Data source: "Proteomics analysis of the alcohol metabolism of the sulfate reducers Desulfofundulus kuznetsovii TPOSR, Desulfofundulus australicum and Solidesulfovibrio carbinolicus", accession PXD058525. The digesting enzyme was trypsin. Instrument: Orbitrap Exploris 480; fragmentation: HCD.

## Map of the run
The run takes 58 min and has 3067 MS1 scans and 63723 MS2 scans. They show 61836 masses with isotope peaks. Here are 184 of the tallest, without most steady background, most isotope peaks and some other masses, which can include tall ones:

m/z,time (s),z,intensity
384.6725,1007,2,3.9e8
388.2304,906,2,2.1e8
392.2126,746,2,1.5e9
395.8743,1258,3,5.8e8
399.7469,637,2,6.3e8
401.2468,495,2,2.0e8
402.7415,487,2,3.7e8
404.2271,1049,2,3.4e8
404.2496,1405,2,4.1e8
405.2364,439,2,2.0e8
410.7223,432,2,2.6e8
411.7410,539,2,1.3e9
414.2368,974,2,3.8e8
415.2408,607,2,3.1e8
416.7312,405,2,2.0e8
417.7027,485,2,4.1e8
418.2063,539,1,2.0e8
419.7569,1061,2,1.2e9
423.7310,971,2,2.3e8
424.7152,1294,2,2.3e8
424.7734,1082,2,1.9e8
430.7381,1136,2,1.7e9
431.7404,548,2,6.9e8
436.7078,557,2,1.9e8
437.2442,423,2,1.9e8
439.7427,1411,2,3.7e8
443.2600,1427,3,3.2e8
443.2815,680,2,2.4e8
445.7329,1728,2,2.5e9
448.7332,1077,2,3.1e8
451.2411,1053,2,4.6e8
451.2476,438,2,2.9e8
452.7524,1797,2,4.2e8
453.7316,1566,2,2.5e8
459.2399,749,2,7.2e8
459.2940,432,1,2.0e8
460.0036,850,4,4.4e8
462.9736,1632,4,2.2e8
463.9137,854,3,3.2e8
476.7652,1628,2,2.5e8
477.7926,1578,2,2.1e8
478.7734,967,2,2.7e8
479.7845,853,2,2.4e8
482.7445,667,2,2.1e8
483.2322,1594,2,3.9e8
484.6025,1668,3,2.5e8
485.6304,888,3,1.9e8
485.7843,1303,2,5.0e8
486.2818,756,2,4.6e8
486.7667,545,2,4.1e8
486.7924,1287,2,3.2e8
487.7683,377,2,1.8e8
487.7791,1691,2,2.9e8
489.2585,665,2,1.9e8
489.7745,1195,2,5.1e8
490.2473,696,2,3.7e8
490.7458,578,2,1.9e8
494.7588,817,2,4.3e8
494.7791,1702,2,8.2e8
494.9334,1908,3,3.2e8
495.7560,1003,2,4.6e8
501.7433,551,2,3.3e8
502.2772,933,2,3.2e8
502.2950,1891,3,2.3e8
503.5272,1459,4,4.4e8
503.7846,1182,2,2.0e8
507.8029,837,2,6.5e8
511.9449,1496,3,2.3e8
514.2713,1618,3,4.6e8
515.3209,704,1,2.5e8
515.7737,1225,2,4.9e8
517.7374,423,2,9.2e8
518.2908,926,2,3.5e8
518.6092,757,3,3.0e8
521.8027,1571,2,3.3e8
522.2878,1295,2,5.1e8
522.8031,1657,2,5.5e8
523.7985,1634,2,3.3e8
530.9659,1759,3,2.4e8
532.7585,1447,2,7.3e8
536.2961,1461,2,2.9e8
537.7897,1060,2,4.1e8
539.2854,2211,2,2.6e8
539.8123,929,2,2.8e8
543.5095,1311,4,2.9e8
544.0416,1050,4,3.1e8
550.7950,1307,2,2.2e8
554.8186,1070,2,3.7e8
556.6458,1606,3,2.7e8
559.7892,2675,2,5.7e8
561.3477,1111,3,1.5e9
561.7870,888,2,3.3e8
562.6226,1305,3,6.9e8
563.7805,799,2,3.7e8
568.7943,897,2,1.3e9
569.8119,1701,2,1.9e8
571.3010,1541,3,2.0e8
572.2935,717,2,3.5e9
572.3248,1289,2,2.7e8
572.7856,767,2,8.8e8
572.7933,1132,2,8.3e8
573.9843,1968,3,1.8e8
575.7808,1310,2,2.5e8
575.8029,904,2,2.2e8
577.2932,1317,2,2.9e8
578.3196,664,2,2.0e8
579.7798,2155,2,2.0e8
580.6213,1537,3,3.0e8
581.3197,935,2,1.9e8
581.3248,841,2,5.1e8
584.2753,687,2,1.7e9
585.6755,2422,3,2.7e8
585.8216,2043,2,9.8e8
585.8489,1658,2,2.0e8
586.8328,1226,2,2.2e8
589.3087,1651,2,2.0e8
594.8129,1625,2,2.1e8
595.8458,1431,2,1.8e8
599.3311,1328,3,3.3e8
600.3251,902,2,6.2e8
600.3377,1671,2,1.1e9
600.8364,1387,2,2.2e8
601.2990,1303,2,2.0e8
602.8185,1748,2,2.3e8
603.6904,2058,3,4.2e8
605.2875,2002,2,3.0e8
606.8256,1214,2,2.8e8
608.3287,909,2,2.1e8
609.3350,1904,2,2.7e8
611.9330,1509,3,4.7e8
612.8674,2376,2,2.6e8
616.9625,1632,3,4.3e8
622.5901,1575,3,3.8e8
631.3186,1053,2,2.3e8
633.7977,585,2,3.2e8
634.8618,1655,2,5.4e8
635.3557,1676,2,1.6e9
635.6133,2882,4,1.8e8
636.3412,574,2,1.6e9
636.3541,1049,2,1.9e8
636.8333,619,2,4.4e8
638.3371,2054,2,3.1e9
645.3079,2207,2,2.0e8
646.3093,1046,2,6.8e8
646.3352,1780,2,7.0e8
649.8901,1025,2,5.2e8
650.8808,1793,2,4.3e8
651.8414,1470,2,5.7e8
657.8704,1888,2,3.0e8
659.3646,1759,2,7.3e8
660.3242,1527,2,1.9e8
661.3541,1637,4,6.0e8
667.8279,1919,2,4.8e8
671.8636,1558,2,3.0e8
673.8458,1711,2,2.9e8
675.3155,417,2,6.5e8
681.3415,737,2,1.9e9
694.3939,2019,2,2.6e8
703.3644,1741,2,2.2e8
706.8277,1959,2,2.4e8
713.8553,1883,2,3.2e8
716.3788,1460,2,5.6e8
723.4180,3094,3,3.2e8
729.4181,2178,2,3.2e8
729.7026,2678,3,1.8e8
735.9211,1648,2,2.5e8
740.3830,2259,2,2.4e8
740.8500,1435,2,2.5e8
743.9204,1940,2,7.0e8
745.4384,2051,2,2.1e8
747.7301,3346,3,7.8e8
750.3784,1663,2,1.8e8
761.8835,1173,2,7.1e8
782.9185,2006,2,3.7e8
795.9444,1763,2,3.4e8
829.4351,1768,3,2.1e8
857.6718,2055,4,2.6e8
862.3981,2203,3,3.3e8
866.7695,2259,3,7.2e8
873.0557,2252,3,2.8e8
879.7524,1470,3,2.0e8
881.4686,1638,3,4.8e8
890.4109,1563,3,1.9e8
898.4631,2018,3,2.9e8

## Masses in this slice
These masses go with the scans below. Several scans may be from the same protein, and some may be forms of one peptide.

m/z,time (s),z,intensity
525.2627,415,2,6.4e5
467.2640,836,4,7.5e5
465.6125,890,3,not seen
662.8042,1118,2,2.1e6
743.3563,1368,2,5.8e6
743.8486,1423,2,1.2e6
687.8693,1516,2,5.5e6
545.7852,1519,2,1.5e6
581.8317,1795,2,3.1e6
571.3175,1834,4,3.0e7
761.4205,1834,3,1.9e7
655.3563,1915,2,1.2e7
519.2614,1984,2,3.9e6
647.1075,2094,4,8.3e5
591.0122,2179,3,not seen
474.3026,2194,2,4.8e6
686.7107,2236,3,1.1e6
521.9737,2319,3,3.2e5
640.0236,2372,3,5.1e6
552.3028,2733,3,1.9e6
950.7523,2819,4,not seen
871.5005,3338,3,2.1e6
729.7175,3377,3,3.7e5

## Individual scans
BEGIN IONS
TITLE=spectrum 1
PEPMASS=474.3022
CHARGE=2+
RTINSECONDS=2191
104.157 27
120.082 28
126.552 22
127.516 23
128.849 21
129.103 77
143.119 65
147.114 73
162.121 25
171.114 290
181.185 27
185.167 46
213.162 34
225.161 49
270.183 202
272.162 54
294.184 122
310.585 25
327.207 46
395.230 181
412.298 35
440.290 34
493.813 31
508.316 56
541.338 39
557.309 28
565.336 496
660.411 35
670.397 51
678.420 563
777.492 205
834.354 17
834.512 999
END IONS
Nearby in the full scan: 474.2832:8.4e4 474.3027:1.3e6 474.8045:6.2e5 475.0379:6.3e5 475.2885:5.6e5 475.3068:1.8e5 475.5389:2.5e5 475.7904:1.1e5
Ranked matches: {"IGVLGLTFK": "almost certain"}
Interpreted peaks: 120.08: imm(F) | 129.10: y1-18 | 143.12: a2 | 147.11: y1 | 171.11: b2 | 185.17: int VL-28 | 213.16: int VL | 270.18: b3 | 272.16: int GLT | 294.18: y2 | 327.21: int GVLG | 395.23: y3 | 440.29: b5 | 508.32: y4 | 565.34: y5 | 660.41: y6-18 | 678.42: y6 | 777.49: y7 | 834.51: y8

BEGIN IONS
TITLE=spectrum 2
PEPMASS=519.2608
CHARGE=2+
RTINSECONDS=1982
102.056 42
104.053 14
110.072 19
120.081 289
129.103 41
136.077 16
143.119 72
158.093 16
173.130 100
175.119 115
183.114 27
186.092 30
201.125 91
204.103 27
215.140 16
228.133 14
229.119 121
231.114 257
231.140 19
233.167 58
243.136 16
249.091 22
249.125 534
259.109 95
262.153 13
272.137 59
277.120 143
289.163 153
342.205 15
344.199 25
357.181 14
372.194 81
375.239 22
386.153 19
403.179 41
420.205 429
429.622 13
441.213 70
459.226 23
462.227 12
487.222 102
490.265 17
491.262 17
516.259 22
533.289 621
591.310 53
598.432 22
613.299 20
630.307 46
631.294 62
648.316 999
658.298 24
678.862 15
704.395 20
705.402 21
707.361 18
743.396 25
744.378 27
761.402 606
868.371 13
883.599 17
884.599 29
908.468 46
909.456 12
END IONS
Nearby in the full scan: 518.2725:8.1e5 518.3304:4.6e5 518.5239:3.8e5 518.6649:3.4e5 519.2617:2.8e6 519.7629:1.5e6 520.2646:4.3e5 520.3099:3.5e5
Ranked matches: {"EFLDLMNR": "almost certain"}
Interpreted peaks: 102.06: a1 | 104.05: imm(M) | 120.08: imm(F) | 158.09: y1-17 | 175.12: y1 | 201.13: int LD-28 | 229.12: int LD | 249.13: a2 | 259.11: b2-18 | 272.14: y2-17 | 277.12: b2 | 289.16: y2 | 342.21: int LDL | 372.19: b3-18 | 403.18: y3-17 | 420.21: y3 | 487.22: b4-18 | 516.26: y4-17 | 533.29: y4 | 630.31: y5-18 | 631.29: y5-17 | 648.32: y5 | 743.40: y6-18 | 744.38: y6-17 | 761.40: y6 | 908.47: y7

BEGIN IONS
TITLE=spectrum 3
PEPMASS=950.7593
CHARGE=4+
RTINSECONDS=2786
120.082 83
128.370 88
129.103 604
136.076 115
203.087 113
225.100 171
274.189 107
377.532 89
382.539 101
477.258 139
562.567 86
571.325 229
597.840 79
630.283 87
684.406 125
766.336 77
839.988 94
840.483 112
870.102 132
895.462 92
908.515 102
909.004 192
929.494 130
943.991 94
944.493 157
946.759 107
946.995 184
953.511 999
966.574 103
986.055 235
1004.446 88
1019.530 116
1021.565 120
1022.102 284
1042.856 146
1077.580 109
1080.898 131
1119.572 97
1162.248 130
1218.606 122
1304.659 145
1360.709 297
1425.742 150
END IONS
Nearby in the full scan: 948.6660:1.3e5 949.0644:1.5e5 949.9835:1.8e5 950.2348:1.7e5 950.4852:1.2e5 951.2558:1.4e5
Ranked matches: unknown

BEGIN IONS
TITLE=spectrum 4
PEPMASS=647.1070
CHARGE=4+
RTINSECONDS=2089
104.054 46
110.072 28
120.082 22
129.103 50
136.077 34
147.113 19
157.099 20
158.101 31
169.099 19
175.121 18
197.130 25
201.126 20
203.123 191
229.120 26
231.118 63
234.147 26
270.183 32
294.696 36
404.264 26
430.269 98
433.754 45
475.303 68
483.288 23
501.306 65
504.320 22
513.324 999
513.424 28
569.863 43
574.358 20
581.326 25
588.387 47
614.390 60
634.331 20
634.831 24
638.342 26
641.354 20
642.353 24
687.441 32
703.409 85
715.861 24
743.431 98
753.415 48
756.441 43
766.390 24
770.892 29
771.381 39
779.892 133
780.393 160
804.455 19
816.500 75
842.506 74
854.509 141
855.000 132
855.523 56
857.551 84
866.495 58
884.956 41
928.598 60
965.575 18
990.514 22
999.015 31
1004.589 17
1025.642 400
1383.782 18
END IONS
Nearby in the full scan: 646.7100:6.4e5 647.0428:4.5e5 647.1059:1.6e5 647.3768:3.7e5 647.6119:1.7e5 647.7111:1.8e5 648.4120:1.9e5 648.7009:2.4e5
Ranked matches: {"EGLARDEFVLHYQPILDLATKR at M+1": "highly likely"}
Interpreted peaks: 110.07: imm(H) | 120.08: imm(F) | 136.08: imm(Y) | 175.12: y1 | 294.70: y5^2 | 404.26: y3 | 475.30: y4 | 588.39: y5 | 634.33: b11^2 | 634.83: b11^2 13C | 642.35: prec-18^4 | 703.41: y6 | 715.86: b12^2 | 770.89: b13-18^2 | 771.38: b13-17^2 | 779.89: b13^2 | 780.39: b13^2 13C | 816.50: y7 | 884.96: b15^2 | 990.51: b17-17^2 | 999.02: b17^2

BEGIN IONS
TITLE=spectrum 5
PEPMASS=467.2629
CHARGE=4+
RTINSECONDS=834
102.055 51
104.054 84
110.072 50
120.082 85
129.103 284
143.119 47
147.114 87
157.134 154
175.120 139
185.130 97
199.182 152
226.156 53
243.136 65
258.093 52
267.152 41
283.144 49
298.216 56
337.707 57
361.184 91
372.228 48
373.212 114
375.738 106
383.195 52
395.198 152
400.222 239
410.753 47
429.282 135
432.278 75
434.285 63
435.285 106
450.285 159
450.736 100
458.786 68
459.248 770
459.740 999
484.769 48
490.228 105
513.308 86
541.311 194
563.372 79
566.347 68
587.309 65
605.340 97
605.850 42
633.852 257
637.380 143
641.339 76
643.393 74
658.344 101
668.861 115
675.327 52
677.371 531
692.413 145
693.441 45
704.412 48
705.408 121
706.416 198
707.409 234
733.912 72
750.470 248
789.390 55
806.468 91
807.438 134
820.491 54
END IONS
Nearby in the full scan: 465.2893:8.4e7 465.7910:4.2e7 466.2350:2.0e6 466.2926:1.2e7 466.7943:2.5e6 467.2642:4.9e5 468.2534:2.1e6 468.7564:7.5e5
Ranked matches: {"KGDVISGQIRPPKEGER": "almost certain"}
Interpreted peaks: 102.06: imm(E) | 175.12: y1 | 283.14: b3-18 | 361.18: y3 | 372.23: a4 | 383.20: b4-17 | 400.22: b4 | 484.77: y8^2 | 490.23: y4 | 513.31: b5 | 541.31: y9^2 | 605.34: y10^2 | 633.85: y11^2 | 668.86: y12-17^2 | 677.37: y12^2 | 733.91: y13^2
Probable co-eluting peptide: QDELFRK, charge 2, m/z 468.25; its peaks: 147.11: y1 | 450.29: y3 | 563.37: y4 | 692.41: y5 | 789.39: b6 | 807.44: y6

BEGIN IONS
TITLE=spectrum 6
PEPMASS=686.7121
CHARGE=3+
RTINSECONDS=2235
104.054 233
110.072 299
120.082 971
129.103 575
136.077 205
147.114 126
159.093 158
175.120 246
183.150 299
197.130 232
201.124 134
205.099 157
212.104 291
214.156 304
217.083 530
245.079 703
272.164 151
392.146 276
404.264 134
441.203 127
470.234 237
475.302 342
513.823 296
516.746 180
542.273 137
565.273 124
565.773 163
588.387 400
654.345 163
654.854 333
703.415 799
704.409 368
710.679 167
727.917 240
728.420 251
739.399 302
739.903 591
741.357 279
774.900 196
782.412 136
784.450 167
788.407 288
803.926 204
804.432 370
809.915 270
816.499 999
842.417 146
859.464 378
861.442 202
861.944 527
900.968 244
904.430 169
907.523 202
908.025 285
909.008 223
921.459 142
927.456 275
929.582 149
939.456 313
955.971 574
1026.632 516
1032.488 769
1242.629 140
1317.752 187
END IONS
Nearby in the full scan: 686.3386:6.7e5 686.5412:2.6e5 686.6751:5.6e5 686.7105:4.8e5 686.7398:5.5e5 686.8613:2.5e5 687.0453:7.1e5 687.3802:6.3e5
Ranked matches: {"DEFVLHYQPILDLATKR": "almost certain"}
Interpreted peaks: 110.07: imm(H) | 120.08: imm(F) | 136.08: imm(Y) | 175.12: y1 | 217.08: a2 | 245.08: b2 | 392.15: b3 | 404.26: y3 | 475.30: y4 | 513.82: y9^2 | 516.75: b8^2 | 542.27: int LHYQ | 565.27: b9^2 | 565.77: b9^2 13C | 588.39: y5 | 703.42: y6 | 727.92: y12^2 | 728.42: y12^2 13C | 741.36: b6 | 784.45: y13^2 | 816.50: y7 | 904.43: b7 | 907.52: y15^2 | 908.03: y15^2 13C | 929.58: y8 | 1026.63: y9 | 1032.49: b8 | 1242.63: b10 | 1317.75: y11

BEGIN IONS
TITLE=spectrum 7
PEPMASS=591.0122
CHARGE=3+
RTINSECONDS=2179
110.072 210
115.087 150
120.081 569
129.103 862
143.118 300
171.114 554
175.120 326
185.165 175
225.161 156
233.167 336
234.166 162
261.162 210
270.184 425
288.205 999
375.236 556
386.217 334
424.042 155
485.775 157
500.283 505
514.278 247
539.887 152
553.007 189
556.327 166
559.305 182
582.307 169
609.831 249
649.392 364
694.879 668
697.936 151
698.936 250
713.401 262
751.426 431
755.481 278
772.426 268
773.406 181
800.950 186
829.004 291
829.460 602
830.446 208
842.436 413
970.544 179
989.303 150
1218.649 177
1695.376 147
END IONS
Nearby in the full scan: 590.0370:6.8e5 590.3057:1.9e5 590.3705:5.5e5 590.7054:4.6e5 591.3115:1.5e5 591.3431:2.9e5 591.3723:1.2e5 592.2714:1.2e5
Compared with scan 1, this peptide measures about 823.42 Da heavier. The peaks in common include scan 1's b2 and b3. Shifted by that mass: scan 1's y1 to 970.54 (y8 here), y3 to 1218.65 (y10 here).
Ranked matches: {"IGVLGLTFKENVPDLR": "almost certain"}
Interpreted peaks: 120.08: imm(F) | 143.12: a2 | 171.11: b2 | 175.12: y1 | 270.18: b3 | 288.21: y2 | 485.78: y8^2 | 500.28: y4 | 559.31: y9^2 | 609.83: y10^2 | 694.88: y12^2 | 713.40: y6 | 751.43: y13^2 | 800.95: y14^2 | 829.46: y15^2 | 842.44: y7 | 970.54: y8 | 1218.65: y10

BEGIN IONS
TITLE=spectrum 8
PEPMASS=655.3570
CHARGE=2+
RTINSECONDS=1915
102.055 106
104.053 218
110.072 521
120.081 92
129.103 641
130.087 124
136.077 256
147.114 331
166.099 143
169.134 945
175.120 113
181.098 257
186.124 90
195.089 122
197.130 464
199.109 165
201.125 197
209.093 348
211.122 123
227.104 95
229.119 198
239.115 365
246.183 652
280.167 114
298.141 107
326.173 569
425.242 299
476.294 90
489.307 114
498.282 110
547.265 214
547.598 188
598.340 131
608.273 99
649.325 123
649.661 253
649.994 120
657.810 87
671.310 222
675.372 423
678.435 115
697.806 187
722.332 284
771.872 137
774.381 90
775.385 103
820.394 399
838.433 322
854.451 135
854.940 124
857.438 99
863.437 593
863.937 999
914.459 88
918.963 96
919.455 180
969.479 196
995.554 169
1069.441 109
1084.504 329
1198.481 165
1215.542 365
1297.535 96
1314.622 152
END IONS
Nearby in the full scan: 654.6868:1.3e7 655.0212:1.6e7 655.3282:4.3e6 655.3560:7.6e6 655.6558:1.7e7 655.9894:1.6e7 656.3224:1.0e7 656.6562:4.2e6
Ranked matches: unidentified
Some peaks fit a peptide that may have been co-isolated: EPVPVEVMDMYGEKDVK, charge 3, m/z 655.65; its peaks: 147.11: y1 | 227.10: b2 | 246.18: y2 | 326.17: b3 | 489.31: y4 | 675.37: y6 | 838.43: y7 | 1084.50: y9 | 1215.54: y10

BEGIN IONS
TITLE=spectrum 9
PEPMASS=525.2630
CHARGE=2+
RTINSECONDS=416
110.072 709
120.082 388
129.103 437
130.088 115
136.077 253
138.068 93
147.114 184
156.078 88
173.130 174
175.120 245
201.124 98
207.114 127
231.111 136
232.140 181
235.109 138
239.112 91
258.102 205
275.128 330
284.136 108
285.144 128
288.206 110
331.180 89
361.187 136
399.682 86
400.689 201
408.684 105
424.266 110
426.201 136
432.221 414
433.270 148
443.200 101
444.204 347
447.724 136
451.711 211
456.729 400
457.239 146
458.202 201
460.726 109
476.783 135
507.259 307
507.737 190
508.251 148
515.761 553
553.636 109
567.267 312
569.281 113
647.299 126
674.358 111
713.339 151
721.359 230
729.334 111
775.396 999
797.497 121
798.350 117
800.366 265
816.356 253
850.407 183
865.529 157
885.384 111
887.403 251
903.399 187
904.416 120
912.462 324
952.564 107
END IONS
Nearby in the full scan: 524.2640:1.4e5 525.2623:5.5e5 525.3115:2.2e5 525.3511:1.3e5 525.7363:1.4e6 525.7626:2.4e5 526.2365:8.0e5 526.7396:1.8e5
Ranked matches: {"HHTEQELR": "highly likely"}
Interpreted peaks: 110.07: imm(H) | 175.12: y1 | 275.13: b2 | 288.21: y2 | 447.72: y7-18^2 | 456.73: y7^2 | 674.36: y5 | 775.40: y6 | 912.46: y7

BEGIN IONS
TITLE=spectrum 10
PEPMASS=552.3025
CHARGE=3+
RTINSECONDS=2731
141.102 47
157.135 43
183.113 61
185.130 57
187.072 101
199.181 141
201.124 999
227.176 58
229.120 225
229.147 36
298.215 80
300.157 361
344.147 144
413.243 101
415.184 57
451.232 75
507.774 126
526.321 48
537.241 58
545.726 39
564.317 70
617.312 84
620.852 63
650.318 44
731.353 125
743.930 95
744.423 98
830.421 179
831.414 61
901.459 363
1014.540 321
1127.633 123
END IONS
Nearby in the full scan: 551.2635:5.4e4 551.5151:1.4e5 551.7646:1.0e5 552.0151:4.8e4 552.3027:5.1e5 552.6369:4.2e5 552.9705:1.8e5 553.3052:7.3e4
Ranked matches: {"DLDALIIAVNHDAFK": "almost certain"}
Interpreted peaks: 157.14: int AL-28 | 183.11: y3^2 | 185.13: int AL | 187.07: int DA | 199.18: int LI-28 | 201.12: a2 | 227.18: int LI | 229.12: b2 | 298.22: int ALI | 300.16: int LDA | 344.15: b3 | 413.24: int LDAL | 415.18: b4 | 451.23: y8^2 | 507.77: y9^2 | 564.32: y10^2 | 617.31: y5 | 620.85: y11^2 | 731.35: y6 | 830.42: y7 | 901.46: y8 | 1014.54: y9 | 1127.63: y10

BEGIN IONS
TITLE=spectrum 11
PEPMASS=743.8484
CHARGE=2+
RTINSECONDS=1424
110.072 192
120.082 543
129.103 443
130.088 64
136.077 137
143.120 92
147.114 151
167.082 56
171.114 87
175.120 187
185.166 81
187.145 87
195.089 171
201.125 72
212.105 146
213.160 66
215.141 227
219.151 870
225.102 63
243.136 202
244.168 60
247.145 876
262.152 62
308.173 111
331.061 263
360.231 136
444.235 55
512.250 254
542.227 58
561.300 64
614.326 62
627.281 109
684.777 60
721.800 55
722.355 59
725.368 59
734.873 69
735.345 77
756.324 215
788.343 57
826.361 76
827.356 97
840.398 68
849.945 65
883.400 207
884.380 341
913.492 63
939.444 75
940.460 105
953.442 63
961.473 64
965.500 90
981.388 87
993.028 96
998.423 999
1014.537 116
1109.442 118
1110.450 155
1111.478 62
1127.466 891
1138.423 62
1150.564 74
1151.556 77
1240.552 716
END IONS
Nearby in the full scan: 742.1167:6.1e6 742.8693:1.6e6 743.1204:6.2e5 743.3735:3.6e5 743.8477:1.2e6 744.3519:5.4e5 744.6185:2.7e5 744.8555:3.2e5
Ranked matches: {"FVIENGAEN(deam)YSSR": "almost certain"}
Interpreted peaks: 120.08: imm(F) | 136.08: imm(Y) | 175.12: y1 | 185.17: int VI-28 | 213.16: int VI | 215.14: int IE-28 | 219.15: a2 | 243.14: int IE | 247.15: b2 | 262.15: y2 | 360.23: b3 | 512.25: y4 | 627.28: y5 | 756.32: y6 | 827.36: y7 | 884.38: y8 | 981.39: y9-17 | 998.42: y9 | 1110.45: y10-17 | 1127.47: y10 | 1240.55: y11

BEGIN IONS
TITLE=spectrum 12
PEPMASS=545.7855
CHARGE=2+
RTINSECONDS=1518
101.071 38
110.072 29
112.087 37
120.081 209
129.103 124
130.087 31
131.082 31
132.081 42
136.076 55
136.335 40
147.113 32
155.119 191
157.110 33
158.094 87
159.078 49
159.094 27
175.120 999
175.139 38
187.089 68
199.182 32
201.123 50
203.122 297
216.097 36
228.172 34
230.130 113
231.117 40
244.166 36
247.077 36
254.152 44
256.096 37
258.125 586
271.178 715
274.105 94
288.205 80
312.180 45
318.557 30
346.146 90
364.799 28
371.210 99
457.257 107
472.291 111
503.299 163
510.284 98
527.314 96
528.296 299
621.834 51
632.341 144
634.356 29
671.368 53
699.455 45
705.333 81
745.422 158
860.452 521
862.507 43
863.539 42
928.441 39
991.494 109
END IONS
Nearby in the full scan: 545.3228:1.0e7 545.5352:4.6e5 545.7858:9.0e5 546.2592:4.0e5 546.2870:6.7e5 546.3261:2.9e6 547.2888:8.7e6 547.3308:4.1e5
Ranked matches: {"VMDLETNLR": "almost certain"}
Interpreted peaks: 112.09: imm(R-17) | 157.11: y1-18 | 158.09: y1-17 | 175.12: y1 | 203.12: a2 | 216.10: int TN | 231.12: b2 | 247.08: int MD | 271.18: y2-17 | 288.21: y2 | 346.15: b3 | 503.30: y4 | 632.34: y5 | 745.42: y6 | 860.45: y7 | 991.49: y8

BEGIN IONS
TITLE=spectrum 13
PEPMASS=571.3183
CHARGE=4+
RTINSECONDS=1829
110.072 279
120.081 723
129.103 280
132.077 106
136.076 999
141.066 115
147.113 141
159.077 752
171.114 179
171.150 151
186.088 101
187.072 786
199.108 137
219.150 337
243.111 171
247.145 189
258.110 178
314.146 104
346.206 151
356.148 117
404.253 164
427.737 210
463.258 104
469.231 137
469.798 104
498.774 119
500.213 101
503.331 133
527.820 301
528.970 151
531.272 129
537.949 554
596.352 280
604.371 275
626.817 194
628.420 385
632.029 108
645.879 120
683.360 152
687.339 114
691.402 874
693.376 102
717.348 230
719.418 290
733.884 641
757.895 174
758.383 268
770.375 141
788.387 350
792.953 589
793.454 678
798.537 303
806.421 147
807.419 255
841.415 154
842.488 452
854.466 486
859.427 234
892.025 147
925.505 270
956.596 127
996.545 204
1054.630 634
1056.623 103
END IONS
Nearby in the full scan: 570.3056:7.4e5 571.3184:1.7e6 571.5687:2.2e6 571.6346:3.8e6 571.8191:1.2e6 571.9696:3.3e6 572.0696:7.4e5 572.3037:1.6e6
Ranked matches: {"DAANQVVFFVHPAANKIEIAK": "almost certain"}
Interpreted peaks: 110.07: imm(H) | 120.08: imm(F) | 129.10: y1-18 | 147.11: y1 | 159.08: a2 | 187.07: b2 | 258.11: b3 | 314.15: int ANQ | 500.21: b5 | 527.82: y10^2 | 528.97: y14^3 | 531.27: int FFVH | 596.35: y11^2 | 645.88: y12^2 | 719.42: y13^2 | 792.95: y14^2 | 793.45: y14^2 13C | 842.49: y15^2 | 892.03: y16^2 | 1054.63: y10

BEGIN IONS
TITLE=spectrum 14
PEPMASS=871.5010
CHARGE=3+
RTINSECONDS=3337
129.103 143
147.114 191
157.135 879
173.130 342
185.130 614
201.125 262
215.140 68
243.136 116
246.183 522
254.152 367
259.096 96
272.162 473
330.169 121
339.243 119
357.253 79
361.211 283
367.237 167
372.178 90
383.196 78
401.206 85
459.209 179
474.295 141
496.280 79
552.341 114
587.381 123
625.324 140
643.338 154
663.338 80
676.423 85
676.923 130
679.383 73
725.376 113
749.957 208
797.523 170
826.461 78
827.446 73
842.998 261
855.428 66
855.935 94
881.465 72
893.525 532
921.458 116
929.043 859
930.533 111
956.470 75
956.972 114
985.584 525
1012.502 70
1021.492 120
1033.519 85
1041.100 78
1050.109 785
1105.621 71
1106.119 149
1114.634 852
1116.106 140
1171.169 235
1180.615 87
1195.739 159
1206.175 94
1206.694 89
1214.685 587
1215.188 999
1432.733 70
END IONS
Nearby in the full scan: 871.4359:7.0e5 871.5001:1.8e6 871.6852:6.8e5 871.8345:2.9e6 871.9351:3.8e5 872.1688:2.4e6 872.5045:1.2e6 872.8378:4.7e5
Ranked matches: {"ALSLEELATWFRPTVTPILIDVK": "almost certain"}
Interpreted peaks: 129.10: y1-18 | 147.11: y1 | 157.14: a2 | 173.13: int LS-28 | 185.13: b2 | 201.13: int LS | 215.14: int LE-28 | 243.14: int LE | 246.18: y2 | 254.15: b3-18 | 259.10: int EE | 272.16: b3 | 330.17: int SLE | 361.21: y3 | 367.24: b4-18 | 372.18: int LEE | 459.21: int SLEE | 474.30: y4 | 496.28: b5-18 | 552.34: int PILID | 587.38: y5 | 625.32: b6-18 | 643.34: b6 | 676.42: y12^2 | 676.92: y12^2 13C | 749.96: y13^2 | 797.52: y7 | 843.00: y14^2 | 893.53: y15^2 | 929.04: y16^2 | 985.58: y17^2 | 1041.10: y18-18^2 | 1050.11: y18^2 | 1105.62: y19-18^2 | 1106.12: y19-17^2 | 1114.63: y19^2 | 1171.17: y20^2 | 1195.74: y11 | 1206.18: y21-17^2 | 1214.69: y21^2 | 1215.19: y21^2 13C

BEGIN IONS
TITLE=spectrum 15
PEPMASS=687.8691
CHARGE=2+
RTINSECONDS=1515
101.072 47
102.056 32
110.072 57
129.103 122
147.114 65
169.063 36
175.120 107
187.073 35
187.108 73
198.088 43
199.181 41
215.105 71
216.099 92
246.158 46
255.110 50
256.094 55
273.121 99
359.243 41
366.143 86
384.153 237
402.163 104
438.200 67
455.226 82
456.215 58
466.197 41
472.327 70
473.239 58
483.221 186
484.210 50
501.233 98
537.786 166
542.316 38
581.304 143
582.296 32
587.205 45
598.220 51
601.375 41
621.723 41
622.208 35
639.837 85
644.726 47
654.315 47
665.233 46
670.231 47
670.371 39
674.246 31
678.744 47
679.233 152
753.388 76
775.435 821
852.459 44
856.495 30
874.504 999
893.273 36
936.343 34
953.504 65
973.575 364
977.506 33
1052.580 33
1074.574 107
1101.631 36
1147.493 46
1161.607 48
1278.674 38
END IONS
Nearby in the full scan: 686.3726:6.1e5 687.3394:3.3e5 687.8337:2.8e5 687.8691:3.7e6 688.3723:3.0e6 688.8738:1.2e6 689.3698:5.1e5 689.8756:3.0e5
Ranked matches: {"EGSQVVSSELLAR": "almost certain"}
Interpreted peaks: 101.07: imm(Q) | 102.06: a1 | 169.06: b2-18 | 175.12: y1 | 187.07: b2 | 187.11: int VS | 198.09: int SQ-18 | 216.10: int SQ | 246.16: y2 | 255.11: int GSQ-18 | 256.09: b3-18 | 273.12: int GSQ | 359.24: y3 | 384.15: b4-18 | 402.16: b4 | 472.33: y4 | 473.24: a5 | 483.22: b5-18 | 484.21: b5-17 | 501.23: b5 | 542.32: y10-18^2 | 582.30: b6-18 | 601.38: y5 | 775.44: y7 | 856.50: y8-18 | 874.50: y8 | 973.58: y9 | 1101.63: y10

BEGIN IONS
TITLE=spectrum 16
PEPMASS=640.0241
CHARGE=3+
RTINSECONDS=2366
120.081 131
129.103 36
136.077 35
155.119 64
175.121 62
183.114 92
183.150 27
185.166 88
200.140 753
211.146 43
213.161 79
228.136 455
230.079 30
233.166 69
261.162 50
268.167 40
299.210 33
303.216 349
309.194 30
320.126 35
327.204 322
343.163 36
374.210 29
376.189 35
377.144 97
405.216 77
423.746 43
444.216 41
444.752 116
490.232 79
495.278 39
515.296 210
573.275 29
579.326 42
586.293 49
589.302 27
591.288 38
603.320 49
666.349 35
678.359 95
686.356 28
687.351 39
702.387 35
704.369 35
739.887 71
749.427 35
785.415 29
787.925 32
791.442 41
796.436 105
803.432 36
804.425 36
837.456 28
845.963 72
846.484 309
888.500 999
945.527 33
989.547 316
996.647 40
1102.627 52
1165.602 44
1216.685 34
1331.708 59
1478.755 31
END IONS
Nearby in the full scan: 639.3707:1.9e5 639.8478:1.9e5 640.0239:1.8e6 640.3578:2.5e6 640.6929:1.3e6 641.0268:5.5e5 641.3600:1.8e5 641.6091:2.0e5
Ranked matches: {"NLVLFDNLTPLYPDKR": "almost certain"}
Interpreted peaks: 120.08: imm(F) | 136.08: imm(Y) | 175.12: y1 | 183.15: int PL-28 | 185.17: int LV-28 | 200.14: a2 | 211.15: int PL | 213.16: int LV | 228.14: b2 | 230.08: int DN | 233.17: int LF-28 | 261.16: int LF | 299.21: a3 | 303.22: y2 | 309.19: b3-18 | 327.20: b3 | 343.16: int DNL | 374.21: int PLY | 376.19: int LFD | 377.14: int FDN | 444.75: y7^2 | 490.23: int LFDN | 495.28: y8^2 | 515.30: y4 | 586.29: int PLYPD | 666.35: y11^2 | 678.36: y5 | 702.39: b6 | 739.89: y12^2 | 787.93: y13-17^2 | 791.44: y6 | 796.44: y13^2 | 837.46: y14-17^2 | 845.96: y14^2 | 888.50: y7 | 989.55: y8 | 1102.63: y9 | 1216.69: y10 | 1331.71: y11 | 1478.76: y12

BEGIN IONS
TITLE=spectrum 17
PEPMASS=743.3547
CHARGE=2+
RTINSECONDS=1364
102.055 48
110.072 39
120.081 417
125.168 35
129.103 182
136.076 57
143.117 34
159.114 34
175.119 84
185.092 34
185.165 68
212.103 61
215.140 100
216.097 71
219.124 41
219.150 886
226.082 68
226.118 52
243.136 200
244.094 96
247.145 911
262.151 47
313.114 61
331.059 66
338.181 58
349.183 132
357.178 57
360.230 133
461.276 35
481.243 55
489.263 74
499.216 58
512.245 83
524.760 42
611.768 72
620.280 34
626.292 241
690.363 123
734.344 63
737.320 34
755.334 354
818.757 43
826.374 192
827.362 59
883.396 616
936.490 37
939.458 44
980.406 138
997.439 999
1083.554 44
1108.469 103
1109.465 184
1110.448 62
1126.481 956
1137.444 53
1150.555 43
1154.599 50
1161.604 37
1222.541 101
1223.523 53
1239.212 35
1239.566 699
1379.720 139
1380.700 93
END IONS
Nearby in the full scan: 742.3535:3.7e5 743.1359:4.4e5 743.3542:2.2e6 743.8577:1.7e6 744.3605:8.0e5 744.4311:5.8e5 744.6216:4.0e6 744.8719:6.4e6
Relative to scan 11, this peptide measures about 0.99 Da lighter. The peaks in common include scan 11's b2, b3, y1, y2 and y4. Moved by the same mass: that scan's y5 to 626.29, y6 to 755.33, y7 to 826.37, y8 to 883.40, y9 to 997.44.
Ranked matches: {"FVIENGAENYSSR": "almost certain"}
Interpreted peaks: 102.06: imm(E) | 120.08: imm(F) | 136.08: imm(Y) | 175.12: y1 | 215.14: int IE-28 | 216.10: int EN-28 | 219.15: a2 | 226.08: int EN-18 | 243.14: int IE | 244.09: int EN | 247.15: b2 | 262.15: y2 | 349.18: y3 | 357.18: int IEN | 360.23: b3 | 499.22: y9^2 | 512.25: y4 | 611.77: y11-17^2 | 620.28: y11^2 | 626.29: y5 | 734.34: prec-18^2 | 737.32: y6-18 | 755.33: y6 | 826.37: y7 | 883.40: y8 | 980.41: y9-17 | 997.44: y9 | 1108.47: y10-18 | 1109.47: y10-17 | 1126.48: y10 | 1222.54: y11-17 | 1239.57: y11

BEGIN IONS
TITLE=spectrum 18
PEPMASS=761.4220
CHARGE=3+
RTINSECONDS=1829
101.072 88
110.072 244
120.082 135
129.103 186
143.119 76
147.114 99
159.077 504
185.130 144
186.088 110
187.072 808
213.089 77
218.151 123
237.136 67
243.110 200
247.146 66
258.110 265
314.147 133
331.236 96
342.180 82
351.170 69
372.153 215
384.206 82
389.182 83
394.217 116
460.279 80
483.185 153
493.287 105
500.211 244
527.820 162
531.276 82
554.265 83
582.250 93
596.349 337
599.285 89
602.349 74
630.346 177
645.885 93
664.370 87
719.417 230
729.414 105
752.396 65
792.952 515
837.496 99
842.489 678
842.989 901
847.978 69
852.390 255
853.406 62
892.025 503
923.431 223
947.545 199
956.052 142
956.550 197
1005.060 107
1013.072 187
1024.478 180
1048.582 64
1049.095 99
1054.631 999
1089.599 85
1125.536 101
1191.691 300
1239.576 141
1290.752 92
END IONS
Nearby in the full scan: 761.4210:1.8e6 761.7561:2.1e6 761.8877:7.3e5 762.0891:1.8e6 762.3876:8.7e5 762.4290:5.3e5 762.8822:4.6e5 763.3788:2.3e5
The same neutral mass as scan 13, at another charge and at about the same time. Recurring here: that scan's y10, y10^2, y11^2, y12^2, y13^2, y14^2, y15^2 and y16^2.
Ranked matches: {"DAANQVVFFVHPAANKIEIAK": "almost certain"}
Interpreted peaks: 101.07: imm(Q) | 110.07: imm(H) | 120.08: imm(F) | 129.10: y1-18 | 147.11: y1 | 159.08: a2 | 185.13: int IA | 186.09: int AN | 187.07: b2 | 218.15: y2 | 237.14: int VH | 243.11: int NQ | 247.15: int VF | 258.11: b3 | 314.15: int ANQ | 331.24: y3 | 342.18: int NQV | 372.15: b4 | 384.21: int FVH | 394.22: int VFF | 460.28: y4 | 483.19: b5-17 | 493.29: int VVFF | 500.21: b5 | 527.82: y10^2 | 531.28: int FFVH | 582.25: b6-17 | 596.35: y11^2 | 599.29: b6 | 645.89: y12^2 | 719.42: y13^2 | 792.95: y14^2 | 842.49: y15^2 | 842.99: y15^2 13C | 892.03: y16^2 | 947.55: y17-17^2 | 956.05: y17^2 | 956.55: y17^2 13C | 1013.07: y18^2 | 1048.58: y19^2 | 1054.63: y10 | 1191.69: y11 | 1290.75: y12

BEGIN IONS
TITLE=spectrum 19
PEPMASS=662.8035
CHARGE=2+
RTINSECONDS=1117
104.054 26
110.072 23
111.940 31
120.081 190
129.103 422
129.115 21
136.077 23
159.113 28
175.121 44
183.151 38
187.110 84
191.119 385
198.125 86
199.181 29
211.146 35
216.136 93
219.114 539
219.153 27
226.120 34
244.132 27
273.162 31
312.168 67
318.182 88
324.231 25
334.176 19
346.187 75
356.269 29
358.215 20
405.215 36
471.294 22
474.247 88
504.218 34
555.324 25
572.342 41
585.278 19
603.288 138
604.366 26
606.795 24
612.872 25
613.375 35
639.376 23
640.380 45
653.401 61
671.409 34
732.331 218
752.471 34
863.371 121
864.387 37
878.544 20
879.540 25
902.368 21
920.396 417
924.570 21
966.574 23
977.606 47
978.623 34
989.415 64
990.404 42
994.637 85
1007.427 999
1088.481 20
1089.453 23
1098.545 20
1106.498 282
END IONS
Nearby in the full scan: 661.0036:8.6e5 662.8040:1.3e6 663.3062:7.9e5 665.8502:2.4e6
Ranked matches: {"AFVSGMEEQGNR": "almost certain"}
Interpreted peaks: 104.05: imm(M) | 120.08: imm(F) | 129.12: imm(R) | 159.11: int VS-28 | 175.12: y1 | 187.11: int VS | 191.12: a2 | 219.11: b2 | 226.12: int VSG-18 | 244.13: int VSG | 318.18: b3 | 334.18: int FVS | 346.19: y3 | 405.22: b4 | 474.25: y4 | 504.22: y9^2 | 585.28: y5-18 | 603.29: y5 | 732.33: y6 | 863.37: y7 | 920.40: y8 | 989.42: y9-18 | 990.40: y9-17 | 1007.43: y9 | 1088.48: y10-18 | 1106.50: y10

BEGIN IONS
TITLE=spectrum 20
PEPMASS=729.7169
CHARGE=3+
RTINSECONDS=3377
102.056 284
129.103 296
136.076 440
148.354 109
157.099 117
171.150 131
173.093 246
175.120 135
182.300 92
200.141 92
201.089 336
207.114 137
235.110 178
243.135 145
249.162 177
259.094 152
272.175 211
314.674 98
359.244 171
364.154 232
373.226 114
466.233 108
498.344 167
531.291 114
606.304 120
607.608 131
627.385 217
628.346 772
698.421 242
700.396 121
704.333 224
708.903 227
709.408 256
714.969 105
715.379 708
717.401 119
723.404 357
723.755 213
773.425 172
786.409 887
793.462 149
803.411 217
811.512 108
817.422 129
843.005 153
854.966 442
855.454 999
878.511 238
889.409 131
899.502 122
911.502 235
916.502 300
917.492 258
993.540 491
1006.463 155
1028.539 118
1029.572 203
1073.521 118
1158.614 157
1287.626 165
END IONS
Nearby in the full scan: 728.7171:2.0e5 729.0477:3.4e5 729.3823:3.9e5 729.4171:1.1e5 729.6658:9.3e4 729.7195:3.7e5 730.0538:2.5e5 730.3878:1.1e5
Ranked matches: {"VGGDEFVVLLEEIASPGDALR at M+1": "highly likely"}
Interpreted peaks: 102.06: imm(E) | 129.10: a2 | 157.10: b2 | 175.12: y1 | 314.67: y6^2 | 359.24: y3 | 531.29: y5 | 628.35: y6 | 704.33: b7 | 715.38: y7 | 786.41: y8 | 803.41: b8 | 899.50: y9 | 1028.54: y10 | 1029.57: b10 | 1158.61: b11

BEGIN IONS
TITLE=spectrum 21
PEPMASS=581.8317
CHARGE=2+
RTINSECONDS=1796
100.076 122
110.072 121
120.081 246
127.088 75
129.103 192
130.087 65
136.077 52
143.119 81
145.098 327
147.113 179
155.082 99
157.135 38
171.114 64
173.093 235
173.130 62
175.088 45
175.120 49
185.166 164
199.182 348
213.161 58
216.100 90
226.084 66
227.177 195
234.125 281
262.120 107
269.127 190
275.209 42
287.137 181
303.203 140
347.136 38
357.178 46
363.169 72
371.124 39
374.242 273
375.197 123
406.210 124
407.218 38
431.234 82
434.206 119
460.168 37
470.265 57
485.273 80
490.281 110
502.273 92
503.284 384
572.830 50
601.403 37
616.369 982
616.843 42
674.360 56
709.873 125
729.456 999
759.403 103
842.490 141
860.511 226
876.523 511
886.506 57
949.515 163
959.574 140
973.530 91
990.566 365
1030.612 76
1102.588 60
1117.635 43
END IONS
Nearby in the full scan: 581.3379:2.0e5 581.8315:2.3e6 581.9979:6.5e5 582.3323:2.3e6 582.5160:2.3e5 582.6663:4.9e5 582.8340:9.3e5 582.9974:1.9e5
Ranked matches: {"ATNFLIEAGVK": "almost certain"}
Interpreted peaks: 120.08: imm(F) | 129.10: y1-18 | 130.09: y1-17 | 145.10: a2 | 147.11: y1 | 155.08: b2-18 | 173.09: b2 | 216.10: int TN | 234.13: int NF-28 | 262.12: int NF | 269.13: b3-18 | 287.14: b3 | 303.20: y3 | 357.18: int EAGV | 363.17: int TNF | 374.24: y4 | 406.21: a4 | 434.21: b4 | 485.27: y5-18 | 503.28: y5 | 572.83: prec-18^2 | 616.37: y6 | 729.46: y7 | 876.52: y8 | 990.57: y9
Probable co-eluting peptide: ILVADDSAVMQNVLKK, charge 3, m/z 582.00; its peaks: 227.18: b2 | 275.21: y2 | 601.40: y5 | 860.51: y7 | 959.57: y8 | 1030.61: y9

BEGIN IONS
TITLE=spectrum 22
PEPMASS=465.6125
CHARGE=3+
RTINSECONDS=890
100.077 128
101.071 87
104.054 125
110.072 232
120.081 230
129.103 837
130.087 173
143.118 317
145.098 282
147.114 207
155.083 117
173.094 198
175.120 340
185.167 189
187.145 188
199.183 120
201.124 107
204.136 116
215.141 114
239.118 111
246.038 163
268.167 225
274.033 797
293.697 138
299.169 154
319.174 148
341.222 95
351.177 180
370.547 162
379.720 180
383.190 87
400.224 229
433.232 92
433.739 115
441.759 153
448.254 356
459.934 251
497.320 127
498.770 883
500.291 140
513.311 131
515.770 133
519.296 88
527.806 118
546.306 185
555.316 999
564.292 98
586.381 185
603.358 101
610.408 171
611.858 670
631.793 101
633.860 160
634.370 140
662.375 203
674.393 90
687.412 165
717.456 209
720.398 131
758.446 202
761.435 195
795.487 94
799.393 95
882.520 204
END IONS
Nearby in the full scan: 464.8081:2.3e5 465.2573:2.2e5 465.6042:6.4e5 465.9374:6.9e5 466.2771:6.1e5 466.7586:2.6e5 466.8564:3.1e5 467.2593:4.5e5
Compared with scan 5, the neutral mass is about 471.21 Da lighter. Recurring here: that scan's b4 and b5. Shifted by that mass, divided by the ion's charge: that scan's y12^2 to 441.76 (y8^2 here).
Ranked matches: {"KGDVISGQIRPPK": "almost certain"}
Interpreted peaks: 101.07: imm(Q) | 129.10: y1-18 | 130.09: y1-17 | 147.11: y1 | 341.22: y3 | 383.19: b4-17 | 400.22: b4 | 441.76: y8^2 | 459.93: prec-17^3 | 497.32: y4 | 513.31: b5 | 519.30: b10-17^2 | 527.81: b10^2 | 610.41: y5 | 633.86: y12^2 | 795.49: y7 | 882.52: y8

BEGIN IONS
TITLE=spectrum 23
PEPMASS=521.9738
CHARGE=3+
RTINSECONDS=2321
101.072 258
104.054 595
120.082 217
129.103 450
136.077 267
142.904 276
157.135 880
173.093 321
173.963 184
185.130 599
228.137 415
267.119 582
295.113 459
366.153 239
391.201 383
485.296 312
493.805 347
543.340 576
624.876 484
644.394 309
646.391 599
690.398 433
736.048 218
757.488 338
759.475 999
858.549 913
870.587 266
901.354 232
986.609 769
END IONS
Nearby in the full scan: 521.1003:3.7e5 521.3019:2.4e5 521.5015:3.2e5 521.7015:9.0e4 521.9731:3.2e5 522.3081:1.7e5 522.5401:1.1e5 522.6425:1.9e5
Ranked matches: {"LAMYVQVLETLKR": "almost certain"}
Interpreted peaks: 101.07: imm(Q) | 104.05: imm(M) | 136.08: imm(Y) | 157.14: a2 | 185.13: b2 | 228.14: int VQ | 267.12: int MY-28 | 295.11: int MY | 366.15: int AMY | 391.20: int YVQ | 485.30: y8-17^2 | 493.81: y8^2 | 543.34: y9^2 | 624.88: y10^2 | 646.39: y5 | 690.40: y11^2 | 759.48: y6 | 858.55: y7 | 986.61: y8

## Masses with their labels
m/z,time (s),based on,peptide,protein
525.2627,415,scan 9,HHTEQELR,Two-component system response regulator (A0A4P6HFV8)
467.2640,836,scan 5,KGDVISGQIRPPKEGER,rho
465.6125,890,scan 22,KGDVISGQIRPPK,rho
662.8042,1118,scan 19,AFVSGMEEQGNR,Two-component system response regulator (A0A4P6HFV8)
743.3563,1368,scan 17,FVIENGAENYSSR,rho
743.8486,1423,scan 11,FVIENGAEN(deam)YSSR,rho
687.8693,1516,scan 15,EGSQVVSSELLAR,rex
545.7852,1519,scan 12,VMDLETNLR,Two-component system response regulator (A0A4P6HFV8)
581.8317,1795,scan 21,ATNFLIEAGVK,rex
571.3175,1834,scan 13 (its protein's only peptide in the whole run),DAANQVVFFVHPAANKIEIAK,rplW (rests on one peptide)
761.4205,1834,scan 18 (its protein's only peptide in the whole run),DAANQVVFFVHPAANKIEIAK,rplW (rests on one peptide)
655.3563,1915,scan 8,unknown,-
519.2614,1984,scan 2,EFLDLMNR,rho
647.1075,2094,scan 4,EGLARDEFVLHYQPILDLATKR at M+1,Two-component system response regulator (A0A4P6HFV8)
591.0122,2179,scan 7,IGVLGLTFKENVPDLR,Nucleotide sugar dehydrogenase (A0A4V0YQI9)
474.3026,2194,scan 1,IGVLGLTFK,Nucleotide sugar dehydrogenase (A0A4V0YQI9)
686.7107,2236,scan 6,DEFVLHYQPILDLATKR,Two-component system response regulator (A0A4P6HFV8)
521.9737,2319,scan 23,LAMYVQVLETLKR,rex
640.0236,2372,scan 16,NLVLFDNLTPLYPDKR,rho
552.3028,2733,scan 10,DLDALIIAVNHDAFK,Nucleotide sugar dehydrogenase (A0A4V0YQI9)
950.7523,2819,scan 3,unknown,-
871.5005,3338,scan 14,ALSLEELATWFRPTVTPILIDVK,Nucleotide sugar dehydrogenase (A0A4V0YQI9)
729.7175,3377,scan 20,VGGDEFVVLLEEIASPGDALR at M+1,Two-component system response regulator (A0A4P6HFV8)

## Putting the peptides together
- Scans 1, 7, 10 and 14: 4 peptides of Nucleotide sugar dehydrogenase (C3Y92_04080, A0A4V0YQI9, Solidesulfovibrio carbinolicus). These scans cover residues 321-336 and 382-419 of its 437 residues.
- Scans 2, 5, 11, 16, 17 and 22: 5 peptides of Transcription termination factor Rho (rho, A0A4V0YRD9, Solidesulfovibrio carbinolicus). These scans cover residues 93-109, 129-157 and 408-415 of its 415 residues.
- Scans 4, 6, 9, 12, 19 and 20: 6 peptides of Two-component system response regulator (C3Y92_00655, A0A4P6HFV8, Solidesulfovibrio carbinolicus). These scans cover residues 144-151, 359-379, 453-483 and 636-647 of its 713 residues.
- Scans 15, 21 and 23: 3 peptides of Redox-sensing transcriptional repressor Rex (rex, A0A4P6HI90, Solidesulfovibrio carbinolicus). These scans cover residues 14-39 and 161-171 of its 222 residues.